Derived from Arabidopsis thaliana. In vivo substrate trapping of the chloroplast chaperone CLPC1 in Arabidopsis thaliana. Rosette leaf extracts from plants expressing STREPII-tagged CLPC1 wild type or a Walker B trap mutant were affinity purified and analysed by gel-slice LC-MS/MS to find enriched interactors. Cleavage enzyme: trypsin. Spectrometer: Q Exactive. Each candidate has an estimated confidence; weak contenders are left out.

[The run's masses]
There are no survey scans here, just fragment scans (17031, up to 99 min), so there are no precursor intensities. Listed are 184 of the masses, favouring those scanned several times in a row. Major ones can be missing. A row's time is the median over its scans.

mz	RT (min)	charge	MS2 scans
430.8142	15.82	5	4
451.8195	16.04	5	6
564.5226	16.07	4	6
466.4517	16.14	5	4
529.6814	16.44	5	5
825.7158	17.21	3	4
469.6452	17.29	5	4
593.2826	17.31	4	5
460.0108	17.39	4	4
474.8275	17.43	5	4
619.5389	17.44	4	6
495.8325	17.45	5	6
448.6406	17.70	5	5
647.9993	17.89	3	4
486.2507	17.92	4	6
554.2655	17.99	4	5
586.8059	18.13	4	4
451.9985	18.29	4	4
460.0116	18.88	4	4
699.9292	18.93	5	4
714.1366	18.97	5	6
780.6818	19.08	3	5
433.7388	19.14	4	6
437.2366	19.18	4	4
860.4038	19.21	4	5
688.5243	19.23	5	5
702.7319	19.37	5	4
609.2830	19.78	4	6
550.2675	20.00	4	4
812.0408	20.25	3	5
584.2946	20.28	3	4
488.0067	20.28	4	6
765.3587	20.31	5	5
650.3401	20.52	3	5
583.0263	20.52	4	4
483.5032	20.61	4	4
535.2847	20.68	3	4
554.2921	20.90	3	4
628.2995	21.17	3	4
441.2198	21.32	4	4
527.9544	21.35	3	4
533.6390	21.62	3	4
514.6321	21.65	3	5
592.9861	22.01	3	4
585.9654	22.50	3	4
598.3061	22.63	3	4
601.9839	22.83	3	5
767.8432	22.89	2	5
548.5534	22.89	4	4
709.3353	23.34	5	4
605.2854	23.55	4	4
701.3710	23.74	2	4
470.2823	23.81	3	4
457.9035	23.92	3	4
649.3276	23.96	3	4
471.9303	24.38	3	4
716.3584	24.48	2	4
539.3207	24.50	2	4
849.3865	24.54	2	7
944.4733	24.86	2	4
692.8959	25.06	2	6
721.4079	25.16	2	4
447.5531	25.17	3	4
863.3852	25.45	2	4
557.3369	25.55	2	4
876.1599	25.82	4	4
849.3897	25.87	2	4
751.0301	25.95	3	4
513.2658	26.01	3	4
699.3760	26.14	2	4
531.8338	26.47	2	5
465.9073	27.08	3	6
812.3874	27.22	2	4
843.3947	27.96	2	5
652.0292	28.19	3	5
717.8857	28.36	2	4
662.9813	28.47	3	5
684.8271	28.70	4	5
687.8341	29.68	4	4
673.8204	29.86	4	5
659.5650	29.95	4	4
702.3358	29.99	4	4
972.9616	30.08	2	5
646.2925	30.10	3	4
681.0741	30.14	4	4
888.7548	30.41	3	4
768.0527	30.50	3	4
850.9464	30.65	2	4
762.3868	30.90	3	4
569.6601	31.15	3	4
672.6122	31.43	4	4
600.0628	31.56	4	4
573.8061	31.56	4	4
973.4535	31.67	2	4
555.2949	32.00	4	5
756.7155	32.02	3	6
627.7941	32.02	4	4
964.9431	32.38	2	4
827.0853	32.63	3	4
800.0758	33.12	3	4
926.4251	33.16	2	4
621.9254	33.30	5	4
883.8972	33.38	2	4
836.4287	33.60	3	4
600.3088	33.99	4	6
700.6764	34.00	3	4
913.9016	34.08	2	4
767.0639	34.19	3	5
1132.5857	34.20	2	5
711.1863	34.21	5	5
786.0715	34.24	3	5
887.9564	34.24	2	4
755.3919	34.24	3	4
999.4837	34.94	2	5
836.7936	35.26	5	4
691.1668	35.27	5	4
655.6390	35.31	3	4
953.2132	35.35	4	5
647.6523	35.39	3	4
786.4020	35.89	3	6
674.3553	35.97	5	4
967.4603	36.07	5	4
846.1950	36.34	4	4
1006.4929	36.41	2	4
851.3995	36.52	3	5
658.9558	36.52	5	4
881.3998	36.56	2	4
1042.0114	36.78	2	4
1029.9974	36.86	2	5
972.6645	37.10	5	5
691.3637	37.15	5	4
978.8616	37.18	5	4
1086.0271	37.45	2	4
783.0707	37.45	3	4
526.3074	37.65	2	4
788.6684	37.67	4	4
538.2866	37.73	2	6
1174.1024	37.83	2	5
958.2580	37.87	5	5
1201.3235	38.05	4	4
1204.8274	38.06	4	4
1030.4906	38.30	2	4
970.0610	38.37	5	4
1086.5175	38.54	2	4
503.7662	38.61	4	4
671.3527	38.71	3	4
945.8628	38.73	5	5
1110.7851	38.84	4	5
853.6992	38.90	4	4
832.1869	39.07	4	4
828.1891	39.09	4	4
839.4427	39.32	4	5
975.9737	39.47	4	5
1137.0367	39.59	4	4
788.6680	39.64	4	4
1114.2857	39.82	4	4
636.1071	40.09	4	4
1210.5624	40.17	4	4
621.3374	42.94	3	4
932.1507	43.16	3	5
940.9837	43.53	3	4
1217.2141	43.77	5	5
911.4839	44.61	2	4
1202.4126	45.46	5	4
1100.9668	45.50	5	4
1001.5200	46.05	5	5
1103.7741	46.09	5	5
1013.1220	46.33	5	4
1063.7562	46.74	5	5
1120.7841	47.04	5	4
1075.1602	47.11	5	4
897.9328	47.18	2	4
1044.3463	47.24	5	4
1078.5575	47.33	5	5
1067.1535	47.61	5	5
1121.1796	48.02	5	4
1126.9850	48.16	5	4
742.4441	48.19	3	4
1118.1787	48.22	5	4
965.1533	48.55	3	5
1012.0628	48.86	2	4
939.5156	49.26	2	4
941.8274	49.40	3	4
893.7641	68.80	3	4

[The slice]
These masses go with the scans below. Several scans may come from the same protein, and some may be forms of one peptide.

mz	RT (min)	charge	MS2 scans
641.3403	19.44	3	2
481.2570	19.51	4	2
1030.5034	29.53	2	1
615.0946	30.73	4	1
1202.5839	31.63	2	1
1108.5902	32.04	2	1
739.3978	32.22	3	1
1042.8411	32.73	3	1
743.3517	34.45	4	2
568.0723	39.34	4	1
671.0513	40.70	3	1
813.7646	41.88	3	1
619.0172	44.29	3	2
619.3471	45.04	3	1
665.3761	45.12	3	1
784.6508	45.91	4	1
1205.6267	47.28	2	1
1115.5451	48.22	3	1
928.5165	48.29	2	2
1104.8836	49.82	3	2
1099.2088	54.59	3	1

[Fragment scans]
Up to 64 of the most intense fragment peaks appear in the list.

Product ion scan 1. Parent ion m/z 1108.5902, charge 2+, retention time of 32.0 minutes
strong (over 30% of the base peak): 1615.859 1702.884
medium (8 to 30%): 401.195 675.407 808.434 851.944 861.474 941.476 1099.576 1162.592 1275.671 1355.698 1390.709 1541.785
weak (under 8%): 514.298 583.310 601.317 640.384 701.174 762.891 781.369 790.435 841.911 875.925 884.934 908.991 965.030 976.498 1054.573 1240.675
Assignments: b4 at 401.20 | b6-H2O at 583.31 | b6 at 601.32 | y7 at 675.41 | y8 at 790.44 | y16^2 at 808.43 | b17-NH3^2 at 841.91 | y17^2 at 851.94 | y9 at 861.47 | b18-H2O^2 at 884.93 | b9 at 941.48 | y19^2 at 965.03 | y10 at 976.50 | b10 at 1054.57 | precursor-H2O^2 at 1099.58 | y12 at 1162.59 | b12 at 1240.68 | y13 at 1275.67 | b13 at 1355.70 | y14 at 1390.71 | b15 at 1541.79 | y16 at 1615.86 | y17 at 1702.88
Top hit: TGEILSPKDISVDADGTSLAVK
Estimated confidence: very high
Other possibilities: none
From: Probable inactive shikimate kinase like 2, chloroplastic (SKL2, O82290)

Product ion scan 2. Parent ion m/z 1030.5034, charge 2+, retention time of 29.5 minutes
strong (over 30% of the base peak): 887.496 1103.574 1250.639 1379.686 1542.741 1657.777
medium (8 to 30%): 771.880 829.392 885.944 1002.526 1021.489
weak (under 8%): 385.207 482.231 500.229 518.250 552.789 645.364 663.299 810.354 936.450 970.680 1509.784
Assignments: b4-H2O at 385.21 | b5 at 518.25 | y5 at 645.36 | b6-H2O at 663.30 | y13^2 at 771.88 | b7 at 810.35 | y14^2 at 829.39 | y15^2 at 885.94 | y8 at 887.50 | y16^2 at 936.45 | y9 at 1002.53 | precursor-H2O^2 at 1021.49 | y10 at 1103.57 | y11 at 1250.64 | y12 at 1379.69 | y13 at 1542.74 | y14 at 1657.78
Top hit: TSTIDYEFTDGGKEVELR
Estimated confidence: very high
Other possibilities: none
From: Probable inactive shikimate kinase like 2, chloroplastic (SKL2, O82290)

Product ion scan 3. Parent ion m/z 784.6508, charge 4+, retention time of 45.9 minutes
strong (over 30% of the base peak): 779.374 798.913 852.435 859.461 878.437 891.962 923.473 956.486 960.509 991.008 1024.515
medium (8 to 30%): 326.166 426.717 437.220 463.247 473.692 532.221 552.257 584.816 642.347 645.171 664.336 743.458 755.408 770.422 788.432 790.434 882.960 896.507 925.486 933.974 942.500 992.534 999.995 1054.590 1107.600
Assignments: b3-NH3 at 326.17 | y7^2 at 426.72 | b6 at 642.35 | b13^2 at 755.41 | y7-CH4SO at 788.43 | b14^2 at 798.91 | y7 at 852.44 | b15-H2O^2 at 882.96 | b15^2 at 891.96 | y8 at 923.47 | b16^2 at 956.49 | b17-H2O^2 at 991.01 | b17^2 at 1000.00 | y9 at 1024.52
Top hit: KVDGELKWPDIVESWESLTAGM(ox)M(ox)QLLK
Estimated confidence: high
Other possibilities: none
From: Probable inactive shikimate kinase like 2, chloroplastic (SKL2, O82290)

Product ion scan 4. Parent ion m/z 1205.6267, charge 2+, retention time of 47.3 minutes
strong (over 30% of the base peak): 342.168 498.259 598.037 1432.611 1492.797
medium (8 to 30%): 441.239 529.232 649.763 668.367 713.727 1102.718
Assignments: b3 at 342.17 | b4 at 441.24 | b5 at 498.26 | b7 at 668.37 | y13 at 1492.80
Top hit: (fo)-ELAVGLGYSPLDSKELLESFSK
Estimated confidence: low
Other possibilities: none
From: Probable inactive shikimate kinase like 2, chloroplastic (SKL2, O82290), if the peptide is right

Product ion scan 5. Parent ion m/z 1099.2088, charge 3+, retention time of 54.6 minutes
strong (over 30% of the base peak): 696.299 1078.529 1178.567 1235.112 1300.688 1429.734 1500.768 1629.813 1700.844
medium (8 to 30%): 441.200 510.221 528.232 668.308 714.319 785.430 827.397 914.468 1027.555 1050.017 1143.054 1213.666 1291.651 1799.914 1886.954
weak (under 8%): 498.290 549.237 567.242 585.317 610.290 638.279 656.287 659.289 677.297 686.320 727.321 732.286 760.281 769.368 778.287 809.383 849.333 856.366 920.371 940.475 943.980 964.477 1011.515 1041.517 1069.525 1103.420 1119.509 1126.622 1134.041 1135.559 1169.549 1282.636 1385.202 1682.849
Assignments: b4 at 441.20 | b5-H2O at 510.22 | b5 at 528.23 | y5 at 585.32 | a6 at 686.32 | b6-H2O at 696.30 | b6 at 714.32 | y7 at 785.43 | b7-H2O at 809.38 | b7 at 827.40 | y8 at 914.47 | b8 at 940.48 | y18^2 at 943.98 | b9 at 1011.52 | y9 at 1027.56 | y20-NH3^2 at 1041.52 | y20^2 at 1050.02 | y21-H2O^2 at 1069.53 | y21^2 at 1078.53 | y10 at 1126.62 | y22-H2O^2 at 1134.04 | y22^2 at 1143.05 | y23^2 at 1178.57 | y11 at 1213.67 | y24^2 at 1235.11 | y25-H2O^2 at 1282.64 | y25^2 at 1291.65 | y12 at 1300.69 | y13 at 1429.73 | y14 at 1500.77 | y15 at 1629.81 | y16-H2O at 1682.85 | y16 at 1700.84 | y17 at 1799.91 | y18 at 1886.95
Top hit: (pyro)-QTIDSWILAEGPDSVAEAESSVLESLSSHVR
Estimated confidence: very high
Other possibilities: none
From: Probable inactive shikimate kinase like 2, chloroplastic (SKL2, O82290)

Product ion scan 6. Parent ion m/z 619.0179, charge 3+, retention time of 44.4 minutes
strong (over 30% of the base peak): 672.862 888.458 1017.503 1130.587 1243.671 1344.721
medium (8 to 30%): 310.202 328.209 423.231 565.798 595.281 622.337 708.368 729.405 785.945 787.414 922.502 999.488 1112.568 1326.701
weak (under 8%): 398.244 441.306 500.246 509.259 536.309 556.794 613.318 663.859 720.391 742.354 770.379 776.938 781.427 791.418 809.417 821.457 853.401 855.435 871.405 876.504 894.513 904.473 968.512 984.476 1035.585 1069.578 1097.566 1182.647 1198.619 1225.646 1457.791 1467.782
Assignments: b4 at 398.24 | internal-LLIT at 441.31 | y8-H2O^2 at 500.25 | y8^2 at 509.26 | y4 at 536.31 | y9-H2O^2 at 556.79 | y9^2 at 565.80 | y10^2 at 622.34 | y11-H2O^2 at 663.86 | y11^2 at 672.86 | y12^2 at 729.41 | y6-NH3 at 770.38 | y13-H2O^2 at 776.94 | y13^2 at 785.95 | y6 at 787.41 | y7 at 888.46 | y8-H2O at 999.49 | y8 at 1017.50 | y9-H2O at 1112.57 | y9 at 1130.59 | y10 at 1243.67 | y11-H2O at 1326.70 | y11 at 1344.72 | y12 at 1457.79
Top hit: NGLLITLLETNHLFEK
Estimated confidence: very high
Other possibilities: none
From: Probable inactive shikimate kinase like 2, chloroplastic (SKL2, O82290)

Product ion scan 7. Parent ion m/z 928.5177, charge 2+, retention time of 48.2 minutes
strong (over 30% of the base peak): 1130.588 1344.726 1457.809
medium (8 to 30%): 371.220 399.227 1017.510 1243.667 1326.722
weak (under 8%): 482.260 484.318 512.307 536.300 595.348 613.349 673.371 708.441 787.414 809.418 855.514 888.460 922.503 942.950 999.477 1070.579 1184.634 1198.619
Relative to scan 6, the neutral mass is about 0.99 Da heavier. The peaks in common include scan 6's y4, y6, y7, y8, y9, y10, y11 and y12. Moved by the same mass: scan 6's b4 to 399.23.
Assignments: b4 at 399.23 | a5 at 484.32 | b5 at 512.31 | y4 at 536.30 | b6-H2O at 595.35 | b6 at 613.35 | y5 at 673.37 | b7-H2O at 708.44 | y6 at 787.41 | y7 at 888.46 | y8-H2O at 999.48 | y8 at 1017.51 | y9 at 1130.59 | y10 at 1243.67 | y11-H2O at 1326.72 | y11 at 1344.73 | y12 at 1457.81
Top hit: N(deam)GLLITLLETNHLFEK
Estimated confidence: high
Other possibilities: none
From: Probable inactive shikimate kinase like 2, chloroplastic (SKL2, O82290)

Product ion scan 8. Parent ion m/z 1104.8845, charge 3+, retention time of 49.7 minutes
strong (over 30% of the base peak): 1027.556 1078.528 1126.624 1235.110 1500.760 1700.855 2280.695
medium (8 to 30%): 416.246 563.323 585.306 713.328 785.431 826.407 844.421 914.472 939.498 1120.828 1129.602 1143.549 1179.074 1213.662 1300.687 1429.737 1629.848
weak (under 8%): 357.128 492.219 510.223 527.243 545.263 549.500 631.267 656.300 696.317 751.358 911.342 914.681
Relative to scan 5, the neutral mass is about 17.03 Da heavier. Recurring here: scan 5's y10, y11, y12, y13, y14, y16, y21^2 and y24^2. Moved by the same mass: that scan's b5 to 545.26, b7 to 844.42.
Assignments: b5-H2O at 527.24 | b5 at 545.26 | y5 at 585.31 | b6-H2O at 713.33 | y7 at 785.43 | b7-H2O at 826.41 | b7 at 844.42 | y8 at 914.47 | b8-H2O at 939.50 | y9 at 1027.56 | y21^2 at 1078.53 | y10 at 1126.62 | y11 at 1213.66 | y24^2 at 1235.11 | y12 at 1300.69 | y13 at 1429.74 | y14 at 1500.76 | y16 at 1700.86
Top hit: QTIDSWILAEGPDSVAEAESSVLESLSSHVR
Estimated confidence: high
Other possibilities: none
From: Probable inactive shikimate kinase like 2, chloroplastic (SKL2, O82290)

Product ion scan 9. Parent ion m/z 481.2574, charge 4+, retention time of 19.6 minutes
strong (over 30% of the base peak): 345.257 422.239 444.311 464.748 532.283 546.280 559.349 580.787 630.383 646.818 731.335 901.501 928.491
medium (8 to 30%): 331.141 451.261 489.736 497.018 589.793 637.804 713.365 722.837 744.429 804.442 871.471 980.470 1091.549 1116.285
Assignments: y4 at 444.31 | b8^2 at 464.75 | b9^2 at 546.28 | y5 at 559.35 | b10-H2O^2 at 580.79 | b10^2 at 589.79 | y6 at 630.38 | b11-H2O^2 at 637.80 | b11^2 at 646.82 | b13-NH3^2 at 731.34 | y7 at 744.43 | b7 at 871.47 | b8 at 928.49 | b9 at 1091.55
Top hit: SKQEREIGYSNADVVVK
Estimated confidence: high
Other possibilities: none
From: Probable inactive shikimate kinase like 2, chloroplastic (SKL2, O82290)

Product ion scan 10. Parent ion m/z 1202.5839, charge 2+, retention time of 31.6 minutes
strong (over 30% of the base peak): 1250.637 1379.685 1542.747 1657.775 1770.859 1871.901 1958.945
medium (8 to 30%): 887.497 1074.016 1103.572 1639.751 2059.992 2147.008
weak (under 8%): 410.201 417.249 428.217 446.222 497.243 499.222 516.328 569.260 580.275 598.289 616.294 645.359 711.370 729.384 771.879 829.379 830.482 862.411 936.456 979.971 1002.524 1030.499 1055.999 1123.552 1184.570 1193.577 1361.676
Compared with scan 2, the neutral mass is about 344.16 Da heavier. The peaks in common include that scan's y9, y10, y11, y12, y13, y13^2, y14 and y16^2. Shifted by that mass: that scan's b5 to 862.41 (b9 here).
Assignments: y3 at 417.25 | b5-H2O at 428.22 | b5 at 446.22 | b7-H2O at 616.29 | y5 at 645.36 | b8-H2O at 729.38 | y13^2 at 771.88 | y7 at 830.48 | b9 at 862.41 | y8 at 887.50 | y16^2 at 936.46 | y17^2 at 979.97 | y9 at 1002.52 | y18^2 at 1030.50 | y19^2 at 1074.02 | y10 at 1103.57 | y20^2 at 1123.55 | precursor-H2O^2 at 1193.58 | y11 at 1250.64 | y12-H2O at 1361.68 | y12 at 1379.69 | y13 at 1542.75 | y14-H2O at 1639.75 | y14 at 1657.78 | y15 at 1770.86 | y16 at 1871.90 | y17 at 1958.95 | y18 at 2059.99 | y19 at 2147.01
Top hit: SAVSTSTIDYEFTDGGKEVELR
Estimated confidence: very high
Other possibilities: none
From: Probable inactive shikimate kinase like 2, chloroplastic (SKL2, O82290)

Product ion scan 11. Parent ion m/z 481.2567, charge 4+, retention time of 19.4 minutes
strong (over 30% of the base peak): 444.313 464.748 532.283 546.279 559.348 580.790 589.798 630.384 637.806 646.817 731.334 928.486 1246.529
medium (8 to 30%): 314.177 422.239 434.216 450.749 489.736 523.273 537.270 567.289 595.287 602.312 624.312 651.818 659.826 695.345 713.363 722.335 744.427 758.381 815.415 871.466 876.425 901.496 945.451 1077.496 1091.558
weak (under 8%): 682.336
Same precursor as scan 9 and at about the same time. Shared peaks include scan 9's b8^2, b9, b9^2, b10^2, b11^2, y5, y6 and y7.
Assignments: b8^2 at 464.75 | b9-H2O^2 at 537.27 | b9^2 at 546.28 | y5 at 559.35 | b10-H2O^2 at 580.79 | b10^2 at 589.80 | y6 at 630.38 | b11-H2O^2 at 637.81 | b11^2 at 646.82 | b12^2 at 682.34 | b13-NH3^2 at 731.33 | y7 at 744.43 | b6 at 758.38 | b7 at 871.47 | b8 at 928.49 | b9 at 1091.56
Top hit: SKQEREIGYSNADVVVK
Estimated confidence: very high
Other possibilities: none
From: Probable inactive shikimate kinase like 2, chloroplastic (SKL2, O82290)

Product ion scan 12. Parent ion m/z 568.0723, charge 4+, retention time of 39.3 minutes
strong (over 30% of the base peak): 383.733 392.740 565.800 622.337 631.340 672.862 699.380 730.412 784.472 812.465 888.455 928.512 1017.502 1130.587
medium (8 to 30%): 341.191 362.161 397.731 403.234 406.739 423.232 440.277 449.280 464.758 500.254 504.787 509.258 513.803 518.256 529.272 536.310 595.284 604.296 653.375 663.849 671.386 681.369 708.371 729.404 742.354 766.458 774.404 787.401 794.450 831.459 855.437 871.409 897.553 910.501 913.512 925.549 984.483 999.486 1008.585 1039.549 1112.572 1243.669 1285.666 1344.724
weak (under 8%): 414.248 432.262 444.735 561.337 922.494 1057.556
Against scan 7, this peptide measures about 413.24 Da heavier. Shared peaks include that scan's y4, y6, y7, y8, y9, y10 and y11. Shifted by that mass: that scan's b4 to 812.47 (b7 here), b5 to 925.55 (b8 here).
Assignments: b6-H2O^2 at 341.19 | b7-H2O^2 at 397.73 | b7^2 at 406.74 | b3 at 414.25 | y7^2 at 444.74 | y16^4 at 464.76 | y8-H2O^2 at 500.25 | b9-H2O^2 at 504.79 | y8^2 at 509.26 | b9^2 at 513.80 | b4 at 529.27 | y4 at 536.31 | b10-H2O^2 at 561.34 | y9^2 at 565.80 | y10^2 at 622.34 | y11-H2O^2 at 663.85 | y17^3 at 671.39 | y11^2 at 672.86 | b6-H2O at 681.37 | b6 at 699.38 | y12^2 at 729.40 | a7 at 784.47 | y6 at 787.40 | b7-H2O at 794.45 | b7 at 812.47 | y7 at 888.46 | a8 at 897.55 | b8 at 925.55 | y16^2 at 928.51 | y8-H2O at 999.49 | b9-H2O at 1008.59 | y8 at 1017.50 | y9-H2O at 1112.57 | y9 at 1130.59 | y10 at 1243.67 | y11 at 1344.72
Top hit: EKRN(deam)GLLITLLETNHLFEK
Estimated confidence: high
Other possibilities: none
From: Probable inactive shikimate kinase like 2, chloroplastic (SKL2, O82290)

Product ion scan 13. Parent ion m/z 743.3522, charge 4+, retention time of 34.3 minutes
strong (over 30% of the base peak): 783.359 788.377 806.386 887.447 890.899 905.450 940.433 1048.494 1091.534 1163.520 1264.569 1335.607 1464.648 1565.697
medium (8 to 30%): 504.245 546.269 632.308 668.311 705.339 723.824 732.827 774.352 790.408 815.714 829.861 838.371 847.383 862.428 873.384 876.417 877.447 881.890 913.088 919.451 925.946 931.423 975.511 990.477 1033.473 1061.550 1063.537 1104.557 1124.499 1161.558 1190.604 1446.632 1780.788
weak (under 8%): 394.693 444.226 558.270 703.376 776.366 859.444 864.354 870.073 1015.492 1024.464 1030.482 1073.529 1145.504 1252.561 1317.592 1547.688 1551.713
Assignments: b7-H2O^2 at 394.69 | b8-H2O^2 at 444.23 | y4 at 504.25 | b9^2 at 546.27 | b5 at 558.27 | y12^2 at 668.31 | y6 at 703.38 | b6 at 705.34 | y13-H2O^2 at 723.82 | y13^2 at 732.83 | y14-H2O^2 at 774.35 | y14^2 at 783.36 | b7-H2O at 788.38 | y7 at 790.41 | b7 at 806.39 | y15-H2O^2 at 838.37 | y15^2 at 847.38 | y16-H2O^2 at 881.89 | b8-H2O at 887.45 | y16^2 at 890.90 | b8 at 905.45 | y8 at 919.45 | y17-H2O^2 at 931.42 | y17^2 at 940.43 | y18-H2O^2 at 1024.46 | y9-H2O at 1030.48 | y18^2 at 1033.47 | y9 at 1048.49 | a9 at 1063.54 | b9-H2O at 1073.53 | b9 at 1091.53 | y10-H2O at 1145.50 | y10 at 1163.52 | b10 at 1190.60 | y11 at 1264.57 | y12-H2O at 1317.59 | y12 at 1335.61 | y13-H2O at 1446.63 | y13 at 1464.65 | y14-H2O at 1547.69 | y14 at 1565.70 | y16 at 1780.79
Top hit: HLYSGFTVWVSQTEATDEESAKEEAR
Estimated confidence: very high
Other possibilities: none
From: Probable inactive shikimate kinase like 2, chloroplastic (SKL2, O82290)

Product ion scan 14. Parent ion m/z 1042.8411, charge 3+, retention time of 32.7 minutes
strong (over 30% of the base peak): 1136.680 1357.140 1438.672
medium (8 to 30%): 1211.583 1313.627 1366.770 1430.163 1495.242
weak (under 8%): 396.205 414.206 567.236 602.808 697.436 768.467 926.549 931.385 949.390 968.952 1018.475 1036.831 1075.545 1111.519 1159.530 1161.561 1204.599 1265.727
Compared with scan 13, the neutral mass is about 156.12 Da heavier. Shifted by that mass, divided by the ion's charge: scan 13's y9 to 1204.60 (y10 here), y16^2 to 968.95 (y17^2 here), y17^2 to 1018.48 (y18^2 here), y18^2 to 1111.52 (y19^2 here).
Assignments: b3-H2O at 396.21 | b3 at 414.21 | y10^2 at 602.81 | y17^2 at 968.95 | y18^2 at 1018.48 | precursor-H2O^3 at 1036.83 | y9 at 1075.55 | y19^2 at 1111.52 | y10 at 1204.60 | y21^2 at 1211.58 | y23^2 at 1313.63 | y24^2 at 1357.14 | y25-NH3^2 at 1430.16 | y25^2 at 1438.67 | y26^2 at 1495.24
Top hit: HLYSGFTVWVSQTEATDEESAKEEARR
Estimated confidence: high
Other possibilities: none
From: Probable inactive shikimate kinase like 2, chloroplastic (SKL2, O82290)

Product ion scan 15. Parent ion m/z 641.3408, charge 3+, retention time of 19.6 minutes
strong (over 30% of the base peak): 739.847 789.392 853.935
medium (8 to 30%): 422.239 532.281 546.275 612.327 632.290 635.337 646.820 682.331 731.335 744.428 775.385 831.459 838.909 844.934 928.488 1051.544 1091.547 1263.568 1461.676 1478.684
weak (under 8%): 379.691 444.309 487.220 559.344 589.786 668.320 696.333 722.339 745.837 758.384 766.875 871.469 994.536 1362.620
The same neutral mass as scan 9, at another charge and at about the same time. Shared peaks include scan 9's b8, b9, b9^2, b10^2, b11^2, y4, y5 and y7.
Assignments: b6^2 at 379.69 | y4 at 444.31 | b9^2 at 546.28 | y5 at 559.34 | b10^2 at 589.79 | y16^3 at 612.33 | precursor-H2O^3 at 635.34 | b11^2 at 646.82 | b12^2 at 682.33 | b13-NH3^2 at 731.34 | b13^2 at 739.85 | y7 at 744.43 | b6 at 758.38 | b14^2 at 789.39 | y8 at 831.46 | b15^2 at 838.91 | y15-H2O^2 at 844.93 | y15^2 at 853.94 | b7 at 871.47 | b8 at 928.49 | y9 at 994.54 | y10 at 1051.54 | b9 at 1091.55 | b13-NH3 at 1461.68 | b13 at 1478.68
Top hit: SKQEREIGYSNADVVVK
Estimated confidence: very high
Other possibilities: none
From: Probable inactive shikimate kinase like 2, chloroplastic (SKL2, O82290)

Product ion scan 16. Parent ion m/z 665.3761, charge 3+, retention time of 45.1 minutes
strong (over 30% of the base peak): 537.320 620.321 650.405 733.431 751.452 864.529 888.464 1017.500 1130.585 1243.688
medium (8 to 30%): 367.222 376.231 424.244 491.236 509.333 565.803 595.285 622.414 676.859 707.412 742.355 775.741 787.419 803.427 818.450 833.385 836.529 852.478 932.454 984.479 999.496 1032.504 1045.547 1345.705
Assignments: b7-H2O^2 at 367.22 | b7^2 at 376.23 | b5 at 537.32 | y9^2 at 565.80 | a6 at 622.41 | b6 at 650.41 | b7-H2O at 733.43 | b7 at 751.45 | y6 at 787.42 | b8 at 864.53 | y7 at 888.46 | y8-H2O at 999.50 | y8 at 1017.50 | y9 at 1130.59 | y10 at 1243.69
Top hit: RN(-nh3)GLLITLLETNHLFEK
Estimated confidence: very low
Other possibilities: none
From: Probable inactive shikimate kinase like 2, chloroplastic (SKL2, O82290), if the peptide is right

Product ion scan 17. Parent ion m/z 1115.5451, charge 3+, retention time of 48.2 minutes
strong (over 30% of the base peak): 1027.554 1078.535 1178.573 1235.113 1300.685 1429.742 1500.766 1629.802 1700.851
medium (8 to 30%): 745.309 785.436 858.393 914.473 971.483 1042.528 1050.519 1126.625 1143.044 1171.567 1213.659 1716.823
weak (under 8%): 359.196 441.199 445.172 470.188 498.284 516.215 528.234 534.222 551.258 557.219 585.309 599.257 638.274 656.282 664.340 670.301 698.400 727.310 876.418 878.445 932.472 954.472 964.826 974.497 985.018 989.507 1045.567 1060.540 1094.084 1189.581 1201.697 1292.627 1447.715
Against scan 8, the neutral mass is about 31.98 Da heavier. Shared peaks include that scan's y10, y11, y12, y13, y14, y16, y21^2 and y24^2. Moved by the same mass: that scan's b7 to 876.42.
Assignments: b4-NH3 at 441.20 | y4 at 498.28 | b5-NH3 at 528.23 | internal-IDSW(diox) at 534.22 | y5 at 585.31 | y6 at 698.40 | b6-H2O at 745.31 | y7 at 785.44 | b7-H2O at 858.39 | b7 at 876.42 | y8 at 914.47 | b8-H2O at 971.48 | b8 at 989.51 | y9 at 1027.55 | b9-H2O at 1042.53 | b9 at 1060.54 | y21^2 at 1078.54 | y10 at 1126.63 | y22^2 at 1143.04 | b10-H2O at 1171.57 | y23^2 at 1178.57 | b10 at 1189.58 | y11 at 1213.66 | y24^2 at 1235.11 | y12 at 1300.69 | y13 at 1429.74 | y14 at 1500.77 | y15 at 1629.80 | y16 at 1700.85
Top hit: QTIDSW(diox)ILAEGPDSVAEAESSVLESLSSHVR
Estimated confidence: high
Other possibilities: none
From: Probable inactive shikimate kinase like 2, chloroplastic (SKL2, O82290)

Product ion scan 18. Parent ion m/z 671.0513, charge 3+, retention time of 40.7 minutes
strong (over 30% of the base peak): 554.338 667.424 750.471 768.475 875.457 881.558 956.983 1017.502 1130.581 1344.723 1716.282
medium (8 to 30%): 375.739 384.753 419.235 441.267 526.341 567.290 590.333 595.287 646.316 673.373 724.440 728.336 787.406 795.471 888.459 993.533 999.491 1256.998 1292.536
Compared with scan 6, this peptide measures about 156.10 Da heavier. Shared peaks include that scan's y6, y7, y8, y9 and y11. Moved by the same mass: that scan's b4 to 554.34 (b5 here).
Assignments: b7-H2O^2 at 375.74 | b5 at 554.34 | b6 at 667.42 | y5 at 673.37 | b7-H2O at 750.47 | b7 at 768.48 | y6 at 787.41 | b8 at 881.56 | y7 at 888.46 | y8-H2O at 999.49 | y8 at 1017.50 | y9 at 1130.58 | y11 at 1344.72
Top hit: RNGLLITLLETNHLFEK
Estimated confidence: very high
Other possibilities: none
From: Probable inactive shikimate kinase like 2, chloroplastic (SKL2, O82290)

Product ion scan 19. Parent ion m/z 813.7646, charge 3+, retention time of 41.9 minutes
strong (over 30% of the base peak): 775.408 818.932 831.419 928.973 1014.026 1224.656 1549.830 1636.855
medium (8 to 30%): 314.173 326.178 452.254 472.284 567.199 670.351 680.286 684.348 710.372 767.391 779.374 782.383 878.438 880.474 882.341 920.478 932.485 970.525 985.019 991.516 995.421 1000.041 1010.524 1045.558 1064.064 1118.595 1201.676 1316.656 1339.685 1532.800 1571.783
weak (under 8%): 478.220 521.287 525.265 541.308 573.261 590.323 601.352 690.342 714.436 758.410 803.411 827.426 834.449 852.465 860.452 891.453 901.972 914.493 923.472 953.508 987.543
Assignments: none made
Top hit: no peptide assigned

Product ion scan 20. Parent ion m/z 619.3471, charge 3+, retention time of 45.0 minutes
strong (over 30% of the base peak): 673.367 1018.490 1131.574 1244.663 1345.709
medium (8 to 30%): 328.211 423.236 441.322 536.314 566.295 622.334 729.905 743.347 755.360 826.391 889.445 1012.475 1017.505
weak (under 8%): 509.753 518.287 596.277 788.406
Compared with scan 6, the neutral mass is about 0.99 Da heavier. Shared peaks include scan 6's y4. Moved by the same mass, divided by the ion's charge: that scan's y6 to 788.41, y7 to 889.45, y8 to 1018.49, y8^2 to 509.75, y9 to 1131.57.
Assignments: y3 at 423.24 | y8^2 at 509.75 | y4 at 536.31 | y9^2 at 566.30 | y5 at 673.37 | y12^2 at 729.91 | y6 at 788.41 | y7 at 889.45 | y8 at 1018.49 | y9 at 1131.57 | y10 at 1244.66 | y11 at 1345.71
Top hit: NGLLITLLETN(deam)HLFEK
Estimated confidence: high
Other possibilities: none
From: Probable inactive shikimate kinase like 2, chloroplastic (SKL2, O82290)

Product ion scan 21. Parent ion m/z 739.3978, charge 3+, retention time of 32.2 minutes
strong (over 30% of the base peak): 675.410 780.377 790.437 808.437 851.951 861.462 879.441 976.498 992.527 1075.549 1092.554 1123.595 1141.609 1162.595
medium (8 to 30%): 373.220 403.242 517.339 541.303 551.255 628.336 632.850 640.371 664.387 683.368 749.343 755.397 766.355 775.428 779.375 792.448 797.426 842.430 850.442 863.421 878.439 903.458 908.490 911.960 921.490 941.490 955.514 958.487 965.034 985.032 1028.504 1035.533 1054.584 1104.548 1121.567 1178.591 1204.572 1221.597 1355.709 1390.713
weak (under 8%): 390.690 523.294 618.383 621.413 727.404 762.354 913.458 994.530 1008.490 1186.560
Same neutral mass as scan 1, at another charge and at about the same time. Recurring here: that scan's y8, y9, y10, y12, y14, y16^2, y17^2 and y19^2.
Assignments: y5 at 517.34 | internal-PKDIS at 541.30 | y6 at 618.38 | internal-PKDISV at 640.37 | y7 at 675.41 | y8 at 790.44 | y16^2 at 808.44 | y17^2 at 851.95 | y9 at 861.46 | y18^2 at 908.49 | b9 at 941.49 | y10-H2O at 958.49 | y19^2 at 965.03 | y10 at 976.50 | b21^2 at 1035.53 | b10 at 1054.58 | y11 at 1075.55 | b11-H2O at 1123.60 | b11 at 1141.61 | y12 at 1162.60 | b13 at 1355.71 | y14 at 1390.71
Top hit: TGEILSPKDISVDADGTSLAVK
Estimated confidence: very high
Other possibilities: none
From: Probable inactive shikimate kinase like 2, chloroplastic (SKL2, O82290)

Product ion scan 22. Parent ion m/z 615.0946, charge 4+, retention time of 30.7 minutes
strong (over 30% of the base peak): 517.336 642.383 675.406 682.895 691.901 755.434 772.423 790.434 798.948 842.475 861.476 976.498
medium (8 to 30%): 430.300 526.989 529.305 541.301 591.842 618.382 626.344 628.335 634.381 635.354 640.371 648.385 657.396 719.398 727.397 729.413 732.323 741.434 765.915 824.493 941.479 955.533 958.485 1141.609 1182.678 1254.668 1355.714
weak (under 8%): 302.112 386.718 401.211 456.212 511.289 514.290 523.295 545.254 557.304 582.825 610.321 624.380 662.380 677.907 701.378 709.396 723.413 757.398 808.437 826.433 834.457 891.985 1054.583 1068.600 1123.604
Compared with scan 21, this peptide measures about 241.18 Da heavier. The peaks in common include scan 21's y5, y6, y7, y8, y9, y10 and y16^2. Moved by the same mass: scan 21's b9 to 1182.68 (b11 here).
Assignments: y8-H2O^2 at 386.72 | y4 at 430.30 | b5-H2O at 511.29 | y5 at 517.34 | b5 at 529.31 | internal-PKDIS at 541.30 | b11^2 at 591.84 | y6 at 618.38 | internal-PKDISV at 640.37 | b6 at 642.38 | b12^2 at 648.39 | y7-H2O at 657.40 | y7 at 675.41 | b13-H2O^2 at 682.90 | b13^2 at 691.90 | b14^2 at 741.43 | y8-H2O at 772.42 | y8 at 790.43 | b15^2 at 798.95 | y16^2 at 808.44 | b8-H2O at 824.49 | y9 at 861.48 | b17^2 at 891.99 | y10-H2O at 958.49 | y10 at 976.50 | b11 at 1182.68
Top hit: LKTGEILSPKDISVDADGTSLAVK
Estimated confidence: very high
Other possibilities: none
From: Probable inactive shikimate kinase like 2, chloroplastic (SKL2, O82290)

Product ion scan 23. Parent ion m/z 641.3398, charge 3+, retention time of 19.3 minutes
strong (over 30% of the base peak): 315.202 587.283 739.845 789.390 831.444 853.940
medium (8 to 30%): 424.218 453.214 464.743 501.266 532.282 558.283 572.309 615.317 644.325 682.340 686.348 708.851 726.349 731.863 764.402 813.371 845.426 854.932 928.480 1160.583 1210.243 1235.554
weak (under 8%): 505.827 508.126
Same neutral mass as scan 11, in a different charge state and at about the same time. Shared peaks include that scan's b8, b8^2 and b12^2.
Assignments: b8^2 at 464.74 | b12^2 at 682.34 | b13^2 at 739.85 | b14^2 at 789.39 | y8 at 831.44 | y15-NH3^2 at 845.43 | y15^2 at 853.94 | b8 at 928.48 | b10-H2O at 1160.58
Top hit: SKQEREIGYSNADVVVK
Estimated confidence: high
Other possibilities: none
From: Probable inactive shikimate kinase like 2, chloroplastic (SKL2, O82290)

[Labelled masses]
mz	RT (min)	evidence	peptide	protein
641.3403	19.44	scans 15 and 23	SKQEREIGYSNADVVVK	SKL2
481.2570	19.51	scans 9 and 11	SKQEREIGYSNADVVVK	SKL2
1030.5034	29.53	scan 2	TSTIDYEFTDGGKEVELR	SKL2
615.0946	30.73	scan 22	LKTGEILSPKDISVDADGTSLAVK	SKL2
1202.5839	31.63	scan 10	SAVSTSTIDYEFTDGGKEVELR	SKL2
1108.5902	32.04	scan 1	TGEILSPKDISVDADGTSLAVK	SKL2
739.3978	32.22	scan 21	TGEILSPKDISVDADGTSLAVK	SKL2
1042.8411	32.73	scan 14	HLYSGFTVWVSQTEATDEESAKEEARR	SKL2
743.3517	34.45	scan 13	HLYSGFTVWVSQTEATDEESAKEEAR	SKL2
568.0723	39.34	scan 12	EKRN(deam)GLLITLLETNHLFEK	SKL2
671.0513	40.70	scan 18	RNGLLITLLETNHLFEK	SKL2
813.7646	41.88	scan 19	not assigned	-
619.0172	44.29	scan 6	NGLLITLLETNHLFEK	SKL2
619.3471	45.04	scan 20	NGLLITLLETN(deam)HLFEK	SKL2
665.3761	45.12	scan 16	RN(-nh3)GLLITLLETNHLFEK (only a guess)	SKL2, if the peptide is right
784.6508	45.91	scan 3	KVDGELKWPDIVESWESLTAGM(ox)M(ox)QLLK	SKL2
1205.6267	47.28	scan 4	(fo)-ELAVGLGYSPLDSKELLESFSK (only a guess)	SKL2, if the peptide is right
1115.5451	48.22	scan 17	QTIDSW(diox)ILAEGPDSVAEAESSVLESLSSHVR	SKL2
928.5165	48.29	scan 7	N(deam)GLLITLLETNHLFEK	SKL2
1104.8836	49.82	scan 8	QTIDSWILAEGPDSVAEAESSVLESLSSHVR	SKL2
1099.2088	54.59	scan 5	(pyro)-QTIDSWILAEGPDSVAEAESSVLESLSSHVR	SKL2

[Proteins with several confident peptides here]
- Scans 1, 2, 3, 5, 6, 7, 8, 9, 10, 11, 12, 13, 14, 15, 17, 18, 20, 21, 22 and 23: 12 peptides of Probable inactive shikimate kinase like 2, chloroplastic (SKL2, O82290). These scans cover residues 71-92, 95-137, 158-184, 226-256 and 277-320 of its 387 residues. Scans 4 and 16 may belong here too.